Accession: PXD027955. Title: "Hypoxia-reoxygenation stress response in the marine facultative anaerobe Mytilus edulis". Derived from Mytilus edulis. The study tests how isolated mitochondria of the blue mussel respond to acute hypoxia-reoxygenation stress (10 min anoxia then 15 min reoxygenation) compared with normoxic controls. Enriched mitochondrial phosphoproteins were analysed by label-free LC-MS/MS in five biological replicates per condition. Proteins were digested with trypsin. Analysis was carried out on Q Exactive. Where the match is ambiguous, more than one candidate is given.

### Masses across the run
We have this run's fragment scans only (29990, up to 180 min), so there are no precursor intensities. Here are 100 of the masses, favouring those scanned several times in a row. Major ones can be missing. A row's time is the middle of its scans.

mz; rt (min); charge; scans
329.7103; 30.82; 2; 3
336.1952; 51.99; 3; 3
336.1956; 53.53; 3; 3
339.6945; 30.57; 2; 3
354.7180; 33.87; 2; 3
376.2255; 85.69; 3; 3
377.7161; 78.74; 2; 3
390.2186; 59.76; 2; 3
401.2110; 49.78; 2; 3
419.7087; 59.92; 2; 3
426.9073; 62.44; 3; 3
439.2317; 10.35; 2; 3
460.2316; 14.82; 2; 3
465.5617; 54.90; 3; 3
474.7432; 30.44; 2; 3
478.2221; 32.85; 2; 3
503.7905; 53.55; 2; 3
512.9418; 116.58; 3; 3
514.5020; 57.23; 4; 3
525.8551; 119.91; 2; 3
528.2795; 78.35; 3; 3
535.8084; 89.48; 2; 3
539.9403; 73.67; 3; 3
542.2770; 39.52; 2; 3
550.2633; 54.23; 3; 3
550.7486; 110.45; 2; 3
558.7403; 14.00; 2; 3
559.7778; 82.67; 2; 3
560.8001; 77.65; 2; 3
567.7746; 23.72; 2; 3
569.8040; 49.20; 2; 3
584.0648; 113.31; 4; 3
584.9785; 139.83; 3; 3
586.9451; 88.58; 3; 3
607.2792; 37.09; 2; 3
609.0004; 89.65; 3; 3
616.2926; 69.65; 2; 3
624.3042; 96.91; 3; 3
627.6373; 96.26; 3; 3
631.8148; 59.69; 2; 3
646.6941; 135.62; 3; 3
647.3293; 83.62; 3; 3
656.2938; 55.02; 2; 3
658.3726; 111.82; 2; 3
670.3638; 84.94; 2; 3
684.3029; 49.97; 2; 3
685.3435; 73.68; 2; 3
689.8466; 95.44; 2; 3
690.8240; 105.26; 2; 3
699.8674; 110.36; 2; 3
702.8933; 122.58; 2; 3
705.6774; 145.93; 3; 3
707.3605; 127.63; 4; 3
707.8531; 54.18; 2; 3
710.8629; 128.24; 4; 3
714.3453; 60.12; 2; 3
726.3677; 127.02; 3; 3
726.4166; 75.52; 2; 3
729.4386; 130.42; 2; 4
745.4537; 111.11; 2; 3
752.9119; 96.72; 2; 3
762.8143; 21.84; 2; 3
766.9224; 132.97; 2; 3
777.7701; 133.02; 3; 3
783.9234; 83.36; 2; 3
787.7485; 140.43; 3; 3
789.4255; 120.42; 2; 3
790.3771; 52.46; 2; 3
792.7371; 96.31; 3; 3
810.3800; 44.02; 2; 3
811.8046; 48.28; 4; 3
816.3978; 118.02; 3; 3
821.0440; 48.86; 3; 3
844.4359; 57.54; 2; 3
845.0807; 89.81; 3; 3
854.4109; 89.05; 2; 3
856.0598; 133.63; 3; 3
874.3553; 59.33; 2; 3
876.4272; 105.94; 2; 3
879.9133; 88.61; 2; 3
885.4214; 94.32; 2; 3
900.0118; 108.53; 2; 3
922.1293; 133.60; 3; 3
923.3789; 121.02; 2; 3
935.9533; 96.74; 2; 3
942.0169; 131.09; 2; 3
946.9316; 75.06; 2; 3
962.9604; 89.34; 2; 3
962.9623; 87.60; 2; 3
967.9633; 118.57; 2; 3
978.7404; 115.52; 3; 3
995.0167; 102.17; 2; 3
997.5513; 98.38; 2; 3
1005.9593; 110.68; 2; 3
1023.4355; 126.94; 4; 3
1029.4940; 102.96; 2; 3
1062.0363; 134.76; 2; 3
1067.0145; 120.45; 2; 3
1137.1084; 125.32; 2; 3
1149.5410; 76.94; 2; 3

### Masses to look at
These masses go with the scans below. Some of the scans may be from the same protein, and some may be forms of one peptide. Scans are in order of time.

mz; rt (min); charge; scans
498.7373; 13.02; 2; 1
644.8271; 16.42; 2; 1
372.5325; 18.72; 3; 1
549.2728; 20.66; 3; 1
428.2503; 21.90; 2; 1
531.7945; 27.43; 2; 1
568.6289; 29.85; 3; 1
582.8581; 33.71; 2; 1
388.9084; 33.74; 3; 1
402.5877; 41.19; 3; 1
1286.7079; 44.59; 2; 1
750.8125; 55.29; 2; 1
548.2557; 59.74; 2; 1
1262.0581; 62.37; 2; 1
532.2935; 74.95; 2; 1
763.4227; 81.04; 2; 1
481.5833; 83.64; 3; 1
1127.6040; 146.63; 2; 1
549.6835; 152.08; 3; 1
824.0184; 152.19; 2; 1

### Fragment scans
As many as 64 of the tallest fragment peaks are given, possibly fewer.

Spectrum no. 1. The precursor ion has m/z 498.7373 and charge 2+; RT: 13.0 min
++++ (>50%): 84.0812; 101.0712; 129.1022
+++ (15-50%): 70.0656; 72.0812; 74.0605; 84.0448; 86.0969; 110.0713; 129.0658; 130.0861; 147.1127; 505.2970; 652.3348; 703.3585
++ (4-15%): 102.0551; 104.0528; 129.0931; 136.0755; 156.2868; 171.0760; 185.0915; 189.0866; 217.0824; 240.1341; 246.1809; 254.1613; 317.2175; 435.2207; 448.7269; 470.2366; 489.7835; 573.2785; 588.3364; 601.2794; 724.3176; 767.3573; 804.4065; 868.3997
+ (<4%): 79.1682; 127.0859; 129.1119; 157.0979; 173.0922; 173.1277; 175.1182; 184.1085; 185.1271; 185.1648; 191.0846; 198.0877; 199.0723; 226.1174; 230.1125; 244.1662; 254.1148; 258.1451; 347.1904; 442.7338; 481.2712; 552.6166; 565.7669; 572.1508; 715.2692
Fragment annotation: 147.1127 y1+, 246.1809 y2+, 317.2175 y3+, 505.2970 y5+, 652.3348 y6+, 767.3573 y7+, 868.3997 y8+, 129.0658 b2+, 230.1125 b3+, 129.1022 y1-H2O+, 130.0861 y1-NH3+, 588.3364 y6-CH4SO+, 703.3585 y7-CH4SO+, 804.4065 y8-CH4SO+, 101.0712 a2+, 72.0812 V immonium, 74.0605 T immonium, 84.0812 K-NH3 immonium, 104.0528 M immonium
First choice: GATDM[Oxidation]STAVK
Match probability: 0.99

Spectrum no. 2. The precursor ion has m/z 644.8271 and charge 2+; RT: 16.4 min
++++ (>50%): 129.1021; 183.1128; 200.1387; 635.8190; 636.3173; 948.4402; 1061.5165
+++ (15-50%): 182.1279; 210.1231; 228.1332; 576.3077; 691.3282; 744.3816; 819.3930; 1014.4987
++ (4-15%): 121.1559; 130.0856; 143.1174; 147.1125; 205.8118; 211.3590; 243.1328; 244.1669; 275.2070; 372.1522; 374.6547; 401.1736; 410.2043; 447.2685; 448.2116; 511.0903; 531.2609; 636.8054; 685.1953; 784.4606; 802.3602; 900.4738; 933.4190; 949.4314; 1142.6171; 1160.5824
Fragment annotation: 147.1125 y1+, 447.2685 y4+, 576.3077 y5+, 691.3282 y6+, 819.3930 y7+, 410.2043 y7++, 948.4402 y8+, 1061.5165 y9+, 531.2609 y9++, 1160.5824 y10+, 228.1332 b2+, 129.1021 y1-H2O+, 130.0856 y1-NH3+, 802.3602 y7-NH3+, 210.1231 b2-H2O+, 200.1387 a2+, 635.8190 precursor-H2O++, 636.3173 precursor-NH3++, 243.1328 internal LE
First choice: QVLEQDEGSRK
Match probability: 0.99

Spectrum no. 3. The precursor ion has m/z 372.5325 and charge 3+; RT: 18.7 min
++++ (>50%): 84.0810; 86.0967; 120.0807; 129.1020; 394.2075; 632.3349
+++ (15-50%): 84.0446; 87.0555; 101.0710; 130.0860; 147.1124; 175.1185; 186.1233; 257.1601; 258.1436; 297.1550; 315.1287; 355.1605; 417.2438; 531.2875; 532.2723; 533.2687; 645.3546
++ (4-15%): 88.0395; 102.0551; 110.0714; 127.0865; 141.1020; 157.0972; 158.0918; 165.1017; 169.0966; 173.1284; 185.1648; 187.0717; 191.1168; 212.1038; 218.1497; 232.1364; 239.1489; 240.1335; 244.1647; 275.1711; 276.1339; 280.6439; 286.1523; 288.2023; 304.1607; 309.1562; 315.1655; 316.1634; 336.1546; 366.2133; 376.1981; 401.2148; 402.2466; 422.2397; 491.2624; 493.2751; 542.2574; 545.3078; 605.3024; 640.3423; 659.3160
Fragment annotation: 147.1124 y1+, 275.1711 y2+, 422.2397 y3+, 493.2751 y4+, 304.1607 y5++, 401.2148 y7++, 187.0717 b2+, 315.1655 b3+, 129.1020 y1-H2O+, 130.0860 y1-NH3+, 257.1601 y2-H2O+, 258.1436 y2-NH3+, 297.1550 b3-H2O+, 394.2075 b4-H2O+, 491.2624 b5-H2O+, 605.3024 b6-H2O+, 102.0551 a1+, 309.1562 internal PPN, 84.0446 E-H2O immonium, 84.0810 K-NH3 immonium, 87.0555 N immonium, 101.0710 Q immonium, 120.0807 F immonium
First choice: EGKPPNAFQK
Match probability: 0.99

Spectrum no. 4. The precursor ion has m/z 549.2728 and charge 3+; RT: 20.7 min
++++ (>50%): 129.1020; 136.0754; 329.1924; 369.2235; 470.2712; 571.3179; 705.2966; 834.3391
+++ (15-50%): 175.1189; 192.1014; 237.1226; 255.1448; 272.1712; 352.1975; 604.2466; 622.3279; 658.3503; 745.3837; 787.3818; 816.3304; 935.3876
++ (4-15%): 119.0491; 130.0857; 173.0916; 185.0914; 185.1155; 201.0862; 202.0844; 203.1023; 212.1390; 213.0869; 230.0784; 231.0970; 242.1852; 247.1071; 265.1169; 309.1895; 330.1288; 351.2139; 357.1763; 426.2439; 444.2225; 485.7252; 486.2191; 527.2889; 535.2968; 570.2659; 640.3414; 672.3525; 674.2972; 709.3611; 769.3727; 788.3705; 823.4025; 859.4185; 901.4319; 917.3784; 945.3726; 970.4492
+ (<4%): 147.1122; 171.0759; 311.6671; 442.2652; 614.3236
Fragment annotation: 175.1189 y1+, 272.1712 y2+, 369.2235 y3+, 185.1155 y3++, 470.2712 y4+, 658.3503 y6+, 745.3837 y7+, 859.4185 y8+, 242.1852 b2+, 442.2652 b4+, 672.3525 b6+, 787.3818 b7+, 901.4319 b8+, 255.1448 y2-NH3+, 351.2139 y3-H2O+, 352.1975 y3-NH3+, 640.3414 y6-H2O+, 769.3727 b7-H2O+, 970.4492 b9-H2O+, 485.7252 b9-H2O++, 486.2191 b9-NH3++, 823.4025 precursor++, 173.0916 internal AE-CO, 185.0914 internal TT-H2O, 201.0862 internal AE, 203.1023 internal TT, 213.0869 internal ET-H2O, 230.0784 internal DN, 231.0970 internal ET, 330.1288 internal AEE
First choice: IKAEETDNSSTTPPR
Match probability: 0.98

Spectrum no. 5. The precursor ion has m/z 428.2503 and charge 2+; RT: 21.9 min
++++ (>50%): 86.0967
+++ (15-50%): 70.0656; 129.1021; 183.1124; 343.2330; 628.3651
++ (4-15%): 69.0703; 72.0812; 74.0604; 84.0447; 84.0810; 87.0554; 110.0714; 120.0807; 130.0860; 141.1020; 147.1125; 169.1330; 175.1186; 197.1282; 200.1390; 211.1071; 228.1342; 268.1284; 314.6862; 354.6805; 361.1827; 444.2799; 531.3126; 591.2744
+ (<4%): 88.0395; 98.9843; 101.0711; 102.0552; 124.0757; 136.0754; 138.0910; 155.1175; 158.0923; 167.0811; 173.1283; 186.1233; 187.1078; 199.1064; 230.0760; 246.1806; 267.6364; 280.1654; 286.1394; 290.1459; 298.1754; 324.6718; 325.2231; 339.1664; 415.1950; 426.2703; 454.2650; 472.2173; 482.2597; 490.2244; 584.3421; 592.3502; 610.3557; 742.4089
Fragment annotation: 147.1125 y1+, 246.1806 y2+, 343.2330 y3+, 444.2799 y4+, 531.3126 y5+, 628.3651 y6+, 314.6862 y6++, 742.4089 y7+, 228.1342 b2+, 129.1021 y1-H2O+, 130.0860 y1-NH3+, 325.2231 y3-H2O+, 426.2703 y4-H2O+, 610.3557 y6-H2O+, 211.1071 b2-NH3+, 200.1390 a2+, 169.1330 internal PV-CO, 197.1282 internal PV, 199.1064 internal TP, 268.1284 internal PST-H2O, 280.1654 internal TPV-H2O, 286.1394 internal PST, 298.1754 internal TPV, 482.2597 internal PSTPV, 70.0656 P immonium, 72.0812 V immonium, 74.0604 T immonium, 84.0810 K-NH3 immonium, 86.0967 L/I immonium, 87.0554 N immonium
First choice: INPSTPVK
Match probability: 0.99

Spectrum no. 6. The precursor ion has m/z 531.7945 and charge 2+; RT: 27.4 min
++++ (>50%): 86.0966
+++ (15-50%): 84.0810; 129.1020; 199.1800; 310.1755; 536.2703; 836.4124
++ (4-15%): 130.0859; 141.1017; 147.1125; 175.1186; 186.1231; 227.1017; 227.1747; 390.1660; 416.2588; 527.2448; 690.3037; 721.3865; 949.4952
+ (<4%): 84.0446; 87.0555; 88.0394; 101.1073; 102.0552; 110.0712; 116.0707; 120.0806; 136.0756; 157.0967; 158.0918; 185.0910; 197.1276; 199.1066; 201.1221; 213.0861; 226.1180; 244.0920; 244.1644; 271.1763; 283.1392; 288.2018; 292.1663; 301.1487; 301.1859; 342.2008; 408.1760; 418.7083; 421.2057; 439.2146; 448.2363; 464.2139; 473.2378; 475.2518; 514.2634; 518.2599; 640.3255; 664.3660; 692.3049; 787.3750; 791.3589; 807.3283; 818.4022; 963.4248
Fragment annotation: 147.1125 y1+, 310.1755 y2+, 439.2146 y3+, 536.2703 y4+, 664.3660 y5+, 721.3865 y6+, 836.4124 y7+, 418.7083 y7++, 949.4952 y8+, 475.2518 y8++, 227.1747 b2+, 342.2008 b3+, 129.1020 y1-H2O+, 130.0859 y1-NH3+, 292.1663 y2-H2O+, 421.2057 y3-H2O+, 518.2599 y4-H2O+, 818.4022 y7-H2O+, 199.1800 a2+, 186.1231 internal GK, 199.1066 internal PE-CO, 227.1017 internal PE, 301.1487 internal DGK, 390.1660 internal PEY, 84.0446 E-H2O immonium, 84.0810 K-NH3 immonium, 86.0966 L/I immonium, 88.0394 D immonium, 101.1073 K immonium, 102.0552 E immonium, 136.0756 Y immonium
First choice: IIDGKPEYK
Match probability: 0.99

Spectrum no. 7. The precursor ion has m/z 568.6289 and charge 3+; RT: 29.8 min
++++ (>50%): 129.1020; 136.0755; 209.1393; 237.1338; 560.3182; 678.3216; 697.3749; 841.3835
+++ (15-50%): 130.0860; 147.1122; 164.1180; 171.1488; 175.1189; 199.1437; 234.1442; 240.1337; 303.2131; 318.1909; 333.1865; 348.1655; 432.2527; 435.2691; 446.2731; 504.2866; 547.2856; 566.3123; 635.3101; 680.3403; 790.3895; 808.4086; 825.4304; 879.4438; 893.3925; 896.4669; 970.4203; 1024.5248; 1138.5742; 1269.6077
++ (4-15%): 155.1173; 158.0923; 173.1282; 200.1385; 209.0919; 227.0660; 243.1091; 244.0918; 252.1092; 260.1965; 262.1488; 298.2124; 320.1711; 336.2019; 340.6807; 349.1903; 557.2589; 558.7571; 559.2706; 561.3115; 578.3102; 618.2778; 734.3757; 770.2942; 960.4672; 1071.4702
Fragment annotation: 175.1189 y1+, 262.1488 y2+, 333.1865 y3+, 446.2731 y4+, 560.3182 y5+, 697.3749 y6+, 349.1903 y6++, 825.4304 y7+, 896.4669 y8+, 1024.5248 y9+, 1138.5742 y10+, 1269.6077 y11+, 635.3101 y11++, 734.3757 y13++, 237.1338 b2+, 336.2019 b3+, 435.2691 b4+, 566.3123 b5+, 340.6807 b6++, 808.4086 b7+, 879.4438 b8+, 158.0923 y1-NH3+, 680.3403 y6-NH3+, 318.1909 b3-H2O+, 790.3895 b7-H2O+, 209.1393 a2+, 171.1488 internal VV-CO, 199.1437 internal VV, 243.1091 internal NQ, 252.1092 internal HN, 298.2124 internal VVV
First choice: HVVVMNQAQHNLASR
Match probability: 0.99

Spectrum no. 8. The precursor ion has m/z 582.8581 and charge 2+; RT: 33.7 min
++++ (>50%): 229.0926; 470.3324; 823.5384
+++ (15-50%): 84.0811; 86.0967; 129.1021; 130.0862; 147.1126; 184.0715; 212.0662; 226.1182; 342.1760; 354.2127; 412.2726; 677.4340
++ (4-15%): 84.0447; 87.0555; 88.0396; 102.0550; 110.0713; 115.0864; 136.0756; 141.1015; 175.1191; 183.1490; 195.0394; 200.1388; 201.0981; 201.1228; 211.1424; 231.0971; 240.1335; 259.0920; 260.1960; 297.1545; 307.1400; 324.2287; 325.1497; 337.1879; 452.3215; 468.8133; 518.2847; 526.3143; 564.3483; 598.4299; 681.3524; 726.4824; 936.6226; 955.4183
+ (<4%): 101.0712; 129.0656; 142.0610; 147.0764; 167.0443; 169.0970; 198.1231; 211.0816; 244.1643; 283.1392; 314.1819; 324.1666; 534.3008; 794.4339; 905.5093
Fragment annotation: 147.1126 y1+, 260.1960 y2+, 470.3324 y4+, 598.4299 y5+, 726.4824 y6+, 823.5384 y7+, 412.2726 y7++, 936.6226 y8+, 468.8133 y8++, 229.0926 b2+, 342.1760 b3+, 905.5093 b8+, 129.1021 y1-H2O+, 130.0862 y1-NH3+, 452.3215 y4-H2O+, 211.0816 b2-H2O+, 212.0662 b2-NH3+, 324.1666 b3-H2O+, 325.1497 b3-NH3+, 87.0555 a1+, 201.0981 a2+, 314.1819 a3+, 183.1490 internal LP-CO, 198.1231 internal PQ-CO, 211.1424 internal LP, 226.1182 internal PQ, 324.2287 internal PLL, 354.2127 internal PQK, 564.3483 internal PQKPL, 677.4340 internal PQKPLL, 84.0447 Q-NH3 immonium, 84.0811 K-NH3 immonium, 86.0967 L/I immonium, 101.0712 Q immonium
First choice: NNLPQKPLLK
Match probability: 0.99

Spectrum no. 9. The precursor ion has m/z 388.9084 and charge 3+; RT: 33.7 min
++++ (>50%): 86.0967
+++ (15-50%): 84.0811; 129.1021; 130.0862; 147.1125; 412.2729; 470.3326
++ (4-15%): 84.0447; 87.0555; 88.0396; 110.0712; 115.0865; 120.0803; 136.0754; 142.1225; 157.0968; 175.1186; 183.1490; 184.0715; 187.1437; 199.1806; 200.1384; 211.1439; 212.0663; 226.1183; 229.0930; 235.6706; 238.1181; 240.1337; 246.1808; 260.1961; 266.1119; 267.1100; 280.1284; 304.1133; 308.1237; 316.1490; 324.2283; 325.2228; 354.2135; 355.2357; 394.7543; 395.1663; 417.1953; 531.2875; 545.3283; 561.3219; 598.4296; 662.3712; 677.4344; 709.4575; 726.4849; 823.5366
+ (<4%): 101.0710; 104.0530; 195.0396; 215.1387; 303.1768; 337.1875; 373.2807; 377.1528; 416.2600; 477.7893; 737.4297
The same neutral mass as scan 8, at another charge and at about the same time. Recurring here: scan 8's b2+, y1+, y2+, y4+, y5+, y6+, y7+ and y7++.
Fragment annotation: 147.1125 y1+, 260.1961 y2+, 373.2807 y3+, 187.1437 y3++, 470.3326 y4+, 235.6706 y4++, 598.4296 y5+, 726.4849 y6+, 823.5366 y7+, 412.2729 y7++, 229.0930 b2+, 129.1021 y1-H2O+, 130.0862 y1-NH3+, 709.4575 y6-NH3+, 355.2357 y6-NH3++, 212.0663 b2-NH3+, 87.0555 a1+, 183.1490 internal LP-CO, 211.1439 internal LP, 226.1183 internal PQ, 324.2283 internal PLL, 354.2135 internal PQK, 677.4344 internal PQKPLL, 84.0447 Q-NH3 immonium, 84.0811 K-NH3 immonium, 86.0967 L/I immonium, 101.0710 Q immonium
First choice: NNLPQKPLLK
Match probability: 0.99

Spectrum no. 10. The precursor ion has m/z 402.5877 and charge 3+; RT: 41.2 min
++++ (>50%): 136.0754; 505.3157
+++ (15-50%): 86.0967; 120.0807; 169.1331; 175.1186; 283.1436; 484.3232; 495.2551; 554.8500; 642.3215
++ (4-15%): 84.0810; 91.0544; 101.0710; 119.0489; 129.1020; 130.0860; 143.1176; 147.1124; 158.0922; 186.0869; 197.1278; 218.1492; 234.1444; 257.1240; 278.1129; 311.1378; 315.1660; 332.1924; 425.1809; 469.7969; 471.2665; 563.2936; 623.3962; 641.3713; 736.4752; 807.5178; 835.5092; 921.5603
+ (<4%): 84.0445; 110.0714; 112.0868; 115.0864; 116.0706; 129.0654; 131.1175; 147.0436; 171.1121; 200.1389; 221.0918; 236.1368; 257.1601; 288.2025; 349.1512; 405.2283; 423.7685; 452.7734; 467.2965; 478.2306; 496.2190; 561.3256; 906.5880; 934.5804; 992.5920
Fragment annotation: 175.1186 y1+, 484.3232 y4+, 469.7969 y8++, 505.3157 y9++, 554.8500 y10++, 197.1278 b2+, 158.0922 y1-NH3+, 257.1601 y2-NH3+, 467.2965 y4-NH3+, 623.3962 y5-NH3+, 736.4752 y6-NH3+, 921.5603 y8-NH3+, 992.5920 y9-NH3+, 169.1331 a2+, 257.1240 internal AGQ, 84.0445 Q-NH3 immonium, 86.0967 L/I immonium, 101.0710 Q immonium, 112.0868 R-NH3 immonium
First choice: PVAGQLRPIVR
Match probability: 0.99

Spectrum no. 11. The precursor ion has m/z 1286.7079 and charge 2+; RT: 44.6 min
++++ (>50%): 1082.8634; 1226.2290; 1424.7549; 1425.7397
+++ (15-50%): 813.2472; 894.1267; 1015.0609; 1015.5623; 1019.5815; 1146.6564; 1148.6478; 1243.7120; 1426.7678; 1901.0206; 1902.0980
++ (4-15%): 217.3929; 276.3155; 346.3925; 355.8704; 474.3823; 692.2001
Fragment annotation: no assignments
First choice: not identified

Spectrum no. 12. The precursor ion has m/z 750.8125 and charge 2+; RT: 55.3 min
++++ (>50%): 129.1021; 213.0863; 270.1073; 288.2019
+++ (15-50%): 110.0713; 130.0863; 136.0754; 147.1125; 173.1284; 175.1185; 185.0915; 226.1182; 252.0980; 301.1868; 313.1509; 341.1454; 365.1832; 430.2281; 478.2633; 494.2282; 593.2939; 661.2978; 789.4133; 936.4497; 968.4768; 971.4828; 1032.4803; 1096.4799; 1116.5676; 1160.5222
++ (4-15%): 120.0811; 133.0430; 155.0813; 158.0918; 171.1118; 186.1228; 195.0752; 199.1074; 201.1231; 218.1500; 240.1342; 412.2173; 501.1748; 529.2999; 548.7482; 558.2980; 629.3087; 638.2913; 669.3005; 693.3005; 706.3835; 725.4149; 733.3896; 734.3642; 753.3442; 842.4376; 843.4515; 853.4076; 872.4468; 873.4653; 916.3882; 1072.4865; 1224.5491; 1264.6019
Fragment annotation: no assignments
First choice: unassigned

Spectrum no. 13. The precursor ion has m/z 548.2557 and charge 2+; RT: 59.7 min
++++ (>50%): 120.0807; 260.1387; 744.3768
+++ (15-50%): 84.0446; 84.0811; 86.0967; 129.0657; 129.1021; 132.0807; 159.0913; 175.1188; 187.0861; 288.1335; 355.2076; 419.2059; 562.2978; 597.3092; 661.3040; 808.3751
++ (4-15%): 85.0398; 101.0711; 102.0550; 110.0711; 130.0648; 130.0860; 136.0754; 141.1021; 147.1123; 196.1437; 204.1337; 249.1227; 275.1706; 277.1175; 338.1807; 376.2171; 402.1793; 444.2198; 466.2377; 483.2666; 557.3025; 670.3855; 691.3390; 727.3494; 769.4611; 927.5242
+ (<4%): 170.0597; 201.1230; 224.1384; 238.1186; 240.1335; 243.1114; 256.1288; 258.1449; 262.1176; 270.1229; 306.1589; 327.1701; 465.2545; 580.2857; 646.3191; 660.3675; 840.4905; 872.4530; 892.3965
Fragment annotation: 175.1188 y1+, 419.2059 y3+, 661.3040 y5+, 808.3751 y6+, 288.1335 b2+, 355.2076 y3-CH4SO+, 402.1793 y3-NH3+, 483.2666 y4-CH4SO+, 597.3092 y5-CH4SO+, 744.3768 y6-CH4SO+, 270.1229 b2-H2O+, 260.1387 a2+, 84.0446 Q-NH3 immonium, 101.0711 Q immonium, 120.0807 F immonium, 159.0913 W immonium
First choice: TWFNQPM[Oxidation]R
Match probability: 0.95

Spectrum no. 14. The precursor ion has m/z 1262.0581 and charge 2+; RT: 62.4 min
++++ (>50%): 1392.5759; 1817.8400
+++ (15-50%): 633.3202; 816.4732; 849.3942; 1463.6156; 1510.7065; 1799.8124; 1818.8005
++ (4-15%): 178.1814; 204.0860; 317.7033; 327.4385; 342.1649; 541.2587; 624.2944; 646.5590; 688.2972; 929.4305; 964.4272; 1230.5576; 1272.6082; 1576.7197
Fragment annotation: 633.3202 y7+, 849.3942 y9+, 964.4272 y10+, 1392.5759 y14+, 1463.6156 y15+, 541.2587 b6-H2O+, 688.2972 b7-H2O+
First choice: LEASGTM[Oxidation]PGSLAPSEDDSEGPSSTGK
Match probability: 0.60
Not ruled out: other (0.40)

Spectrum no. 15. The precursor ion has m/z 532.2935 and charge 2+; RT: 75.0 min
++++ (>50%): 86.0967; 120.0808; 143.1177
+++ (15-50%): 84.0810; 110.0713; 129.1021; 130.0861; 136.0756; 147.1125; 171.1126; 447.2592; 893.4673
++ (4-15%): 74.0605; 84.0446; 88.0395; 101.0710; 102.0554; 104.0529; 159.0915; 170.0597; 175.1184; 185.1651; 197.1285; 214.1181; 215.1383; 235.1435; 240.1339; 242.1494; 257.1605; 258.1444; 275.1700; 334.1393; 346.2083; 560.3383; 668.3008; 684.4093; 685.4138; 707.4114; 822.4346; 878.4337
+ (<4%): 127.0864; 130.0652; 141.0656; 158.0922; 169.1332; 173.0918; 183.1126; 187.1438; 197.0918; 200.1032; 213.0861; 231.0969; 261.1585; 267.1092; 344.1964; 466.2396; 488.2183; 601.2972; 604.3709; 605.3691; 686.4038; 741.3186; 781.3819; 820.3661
Fragment annotation: 147.1125 y1+, 275.1700 y2+, 346.2083 y3+, 447.2592 y4+, 560.3383 y5+, 707.4114 y6+, 822.4346 y7+, 893.4673 y8+, 171.1126 b2+, 242.1494 b3+, 129.1021 y1-H2O+, 130.0861 y1-NH3+, 257.1605 y2-H2O+, 258.1444 y2-NH3+, 143.1177 a2+, 173.0918 internal TA, 187.1438 internal IT-CO, 197.1285 internal IT-H2O, 200.1032 internal AQ, 215.1383 internal IT, 261.1585 internal FI, 334.1393 internal ADF, 74.0605 T immonium, 84.0446 Q-NH3 immonium, 84.0810 K-NH3 immonium, 86.0967 L/I immonium, 88.0395 D immonium, 101.0710 Q immonium, 120.0808 F immonium
First choice: AVADFITAQK
Match probability: 0.99

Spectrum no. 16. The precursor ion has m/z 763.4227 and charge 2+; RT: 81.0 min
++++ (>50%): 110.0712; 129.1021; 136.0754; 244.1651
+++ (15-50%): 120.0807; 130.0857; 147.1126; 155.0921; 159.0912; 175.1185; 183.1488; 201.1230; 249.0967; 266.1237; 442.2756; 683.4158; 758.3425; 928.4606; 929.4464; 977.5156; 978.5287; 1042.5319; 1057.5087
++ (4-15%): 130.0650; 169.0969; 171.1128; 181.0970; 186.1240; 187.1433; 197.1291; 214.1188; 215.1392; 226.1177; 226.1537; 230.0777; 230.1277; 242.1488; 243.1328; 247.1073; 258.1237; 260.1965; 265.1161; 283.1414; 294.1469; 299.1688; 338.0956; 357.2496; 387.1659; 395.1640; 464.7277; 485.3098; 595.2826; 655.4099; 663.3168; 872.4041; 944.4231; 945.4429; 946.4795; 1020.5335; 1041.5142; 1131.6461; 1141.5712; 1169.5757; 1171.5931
Fragment annotation: 147.1126 y1+, 244.1651 y2+, 357.2496 y3+, 485.3098 y4+, 655.4099 y6+, 266.1237 b2+, 395.1640 b3+, 595.2826 b5+, 758.3425 b6+, 928.4606 b8+, 464.7277 b8++, 1169.5757 b10+, 129.1021 y1-H2O+, 130.0857 y1-NH3+, 226.1537 y2-H2O+, 249.0967 b2-NH3+, 171.1128 internal IG, 201.1230 internal TV, 242.1488 internal LQ, 299.1688 internal GLQ, 110.0712 H immonium, 136.0754 Y immonium
First choice: HQETVYIGLQLPK
Match probability: 0.99

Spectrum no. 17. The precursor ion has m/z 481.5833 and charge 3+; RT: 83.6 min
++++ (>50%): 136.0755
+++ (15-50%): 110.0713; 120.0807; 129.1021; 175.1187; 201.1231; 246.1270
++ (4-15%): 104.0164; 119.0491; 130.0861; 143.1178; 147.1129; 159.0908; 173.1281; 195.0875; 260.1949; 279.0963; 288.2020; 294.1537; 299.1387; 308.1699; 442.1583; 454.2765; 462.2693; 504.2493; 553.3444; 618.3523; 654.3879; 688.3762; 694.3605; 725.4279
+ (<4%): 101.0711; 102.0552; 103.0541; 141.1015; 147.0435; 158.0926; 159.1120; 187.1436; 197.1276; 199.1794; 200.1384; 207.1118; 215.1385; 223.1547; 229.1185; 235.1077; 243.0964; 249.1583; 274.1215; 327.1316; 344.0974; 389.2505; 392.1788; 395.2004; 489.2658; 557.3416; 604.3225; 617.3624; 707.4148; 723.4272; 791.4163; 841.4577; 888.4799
Fragment annotation: 147.1129 y1+, 260.1949 y2+, 454.2765 y4+, 553.3444 y5+, 654.3879 y6+, 725.4279 y7+, 888.4799 y8+, 327.1316 b2+, 442.1583 b3+, 129.1021 y1-H2O+, 130.0861 y1-NH3+, 707.4148 y7-H2O+, 299.1387 a2+, 173.1281 internal TV-CO, 195.0875 internal GH, 201.1231 internal TV, 207.1118 internal YA-CO, 229.1185 internal DL, 235.1077 internal YA, 279.0963 internal YD, 294.1537 internal VGH, 308.1699 internal GHI, 392.1788 internal YDL, 395.2004 internal TVGH, 110.0713 H immonium, 136.0755 Y immonium
First choice: YYDLYATVGHIK
Match probability: 0.99

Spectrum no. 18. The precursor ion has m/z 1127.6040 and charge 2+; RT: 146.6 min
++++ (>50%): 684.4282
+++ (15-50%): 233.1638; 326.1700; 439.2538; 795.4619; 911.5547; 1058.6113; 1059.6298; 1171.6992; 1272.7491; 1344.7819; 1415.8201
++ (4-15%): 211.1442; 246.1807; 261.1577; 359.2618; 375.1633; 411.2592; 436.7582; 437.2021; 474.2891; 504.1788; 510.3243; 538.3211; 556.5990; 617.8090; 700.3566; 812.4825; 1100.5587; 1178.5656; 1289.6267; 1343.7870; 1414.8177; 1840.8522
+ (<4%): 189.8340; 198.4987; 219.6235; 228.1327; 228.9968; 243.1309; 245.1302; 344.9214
Fragment annotation: 246.1807 y2+, 359.2618 y3+, 474.2891 y4+, 684.4282 y6+, 812.4825 y7+, 911.5547 y8+, 1058.6113 y9+, 1171.6992 y10+, 1272.7491 y11+, 1343.7870 y12+, 1414.8177 y13+, 261.1577 b2+, 795.4619 y7-NH3+, 1178.5656 b13-H2O+, 233.1638 a2+, 211.1442 internal PL, 228.1327 internal VQ, 326.1700 internal PLD, 439.2538 internal PLDL, 538.3211 internal PLDLV
First choice: FLFGGGGGM[Oxidation]AATLFVQPLDLVK
Match probability: 0.99

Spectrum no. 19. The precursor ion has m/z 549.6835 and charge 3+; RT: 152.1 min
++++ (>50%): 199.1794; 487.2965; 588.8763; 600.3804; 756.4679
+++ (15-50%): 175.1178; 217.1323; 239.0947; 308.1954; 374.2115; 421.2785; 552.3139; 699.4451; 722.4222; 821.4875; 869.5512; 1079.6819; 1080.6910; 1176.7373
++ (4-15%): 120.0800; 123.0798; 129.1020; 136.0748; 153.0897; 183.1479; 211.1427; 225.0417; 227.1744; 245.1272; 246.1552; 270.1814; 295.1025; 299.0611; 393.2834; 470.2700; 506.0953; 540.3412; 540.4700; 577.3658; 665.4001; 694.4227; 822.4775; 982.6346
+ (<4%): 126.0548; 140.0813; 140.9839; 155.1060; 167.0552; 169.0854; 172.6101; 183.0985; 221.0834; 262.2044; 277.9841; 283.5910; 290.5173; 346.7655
Fragment annotation: 175.1178 y1+, 246.1552 y2+, 374.2115 y3+, 487.2965 y4+, 600.3804 y5+, 699.4451 y6+, 756.4679 y7+, 869.5512 y8+, 982.6346 y9+, 1079.6819 y10+, 540.3412 y10++, 1176.7373 y11+, 588.8763 y11++, 227.1744 b2+, 665.4001 b6+, 470.2700 y4-NH3+, 199.1794 a2+, 183.1479 internal IP-CO, 211.1427 internal IP, 217.1323 internal PF-CO, 245.1272 internal PF, 270.1814 internal LGV, 308.1954 internal PPL, 421.2785 internal PPLL, 552.3139 internal PFPPL, 577.3658 internal PPLLGV, 120.0800 F immonium, 1080.6910 y10+ isotope
First choice: LIPFPPLLGVILQAR
Match probability: 0.99

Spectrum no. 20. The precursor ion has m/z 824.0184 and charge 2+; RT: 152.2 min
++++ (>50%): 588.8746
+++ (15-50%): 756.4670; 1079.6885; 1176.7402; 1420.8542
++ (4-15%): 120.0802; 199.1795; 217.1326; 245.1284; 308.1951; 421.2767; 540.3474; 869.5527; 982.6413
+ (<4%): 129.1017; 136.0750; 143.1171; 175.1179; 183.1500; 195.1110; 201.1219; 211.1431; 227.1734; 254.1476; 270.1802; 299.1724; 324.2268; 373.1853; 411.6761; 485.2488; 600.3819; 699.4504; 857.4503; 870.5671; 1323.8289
Same neutral mass as scan 19, at another charge and at about the same time. The peaks in common include that scan's y6+, y7+, y8+, y9+, y10+, y10++, y11+ and y11++.
Fragment annotation: 175.1179 y1+, 600.3819 y5+, 699.4504 y6+, 756.4670 y7+, 869.5527 y8+, 982.6413 y9+, 1079.6885 y10+, 540.3474 y10++, 1176.7402 y11+, 588.8746 y11++, 1420.8542 y13+, 227.1734 b2+, 324.2268 b3+, 199.1795 a2+, 183.1500 internal IP-CO, 195.1110 internal PP, 211.1431 internal IP, 217.1326 internal PF-CO, 245.1284 internal PF, 270.1802 internal LGV, 308.1951 internal PPL, 421.2767 internal PPLL, 120.0802 F immonium
First choice: LIPFPPLLGVILQAR
Match probability: 0.99

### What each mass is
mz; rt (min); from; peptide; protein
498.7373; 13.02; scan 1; GATDM[Oxidation]STAVK; TIM23 (A0A8S3UGZ5)
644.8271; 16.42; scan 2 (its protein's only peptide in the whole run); QVLEQDEGSRK; FRS2 (A0A8S3RWE6) (rests on one peptide)
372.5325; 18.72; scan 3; EGKPPNAFQK; Mitochondrial 2-oxoglutarate/malate carrier protein (A0A8S3S3E6)
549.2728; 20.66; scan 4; IKAEETDNSSTTPPR; SLC4A7 (A0A8S3UJN4)
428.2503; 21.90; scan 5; INPSTPVK; RAB1A (A0A8S3RBN7)
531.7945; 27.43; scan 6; IIDGKPEYK; Mitochondrial 2-oxoglutarate/malate carrier protein (A0A8S3S3E6)
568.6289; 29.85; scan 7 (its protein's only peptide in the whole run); HVVVMNQAQHNLASR; PIEZO1_2 (A0A8S3US26) (rests on one peptide)
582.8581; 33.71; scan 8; NNLPQKPLLK; Uncharacterized protein (A0A8S3VGG7)
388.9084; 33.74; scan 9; NNLPQKPLLK; Uncharacterized protein (A0A8S3VGG7)
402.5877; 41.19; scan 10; PVAGQLRPIVR; 60S ribosomal protein L13 (A0A8S3TGU8)
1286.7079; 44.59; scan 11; unknown; -
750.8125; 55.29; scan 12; unknown; -
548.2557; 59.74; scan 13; TWFNQPM[Oxidation]R; 60S ribosomal protein L13 (A0A8S3TGU8)
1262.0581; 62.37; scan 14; LEASGTM[Oxidation]PGSLAPSEDDSEGPSSTGK (uncertain); SLC4A7 (A0A8S3UJN4), if the peptide is right
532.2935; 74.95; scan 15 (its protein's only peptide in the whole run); AVADFITAQK; CPA2 (A0A8S3QQH6) (rests on one peptide)
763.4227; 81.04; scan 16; HQETVYIGLQLPK; SLC4A7 (A0A8S3UJN4)
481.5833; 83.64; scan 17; YYDLYATVGHIK; PAN2 (A0A8S3SNS5)
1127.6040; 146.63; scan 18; FLFGGGGGM[Oxidation]AATLFVQPLDLVK; Mitochondrial 2-oxoglutarate/malate carrier protein (A0A8S3S3E6)
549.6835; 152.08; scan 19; LIPFPPLLGVILQAR; Uncharacterized protein (A0A8S3VGG7)
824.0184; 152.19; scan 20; LIPFPPLLGVILQAR; Uncharacterized protein (A0A8S3VGG7)

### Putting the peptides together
- Scans 3, 6 and 18: 3 peptides of Mitochondrial 2-oxoglutarate/malate carrier protein (MEDL_28930, A0A8S3S3E6). These scans cover residues 13-34, 102-111 and 241-249 of its 306 residues.
- Scans 4 and 16: 2 peptides of SLC4A7 (MEDL_56183, A0A8S3UJN4). These scans cover residues 35-47 and 68-82 of its 298 residues. Scan 14 may belong here too.
- Scans 8, 9, 19 and 20: 2 peptides of Uncharacterized protein (MEDL_68361, A0A8S3VGG7). These scans cover residues 328-352 of its 378 residues.
- Scans 10 and 13: 2 peptides of 60S ribosomal protein L13 (MEDL_42422, A0A8S3TGU8). These scans cover residues 24-31 and 50-60 of its 524 residues.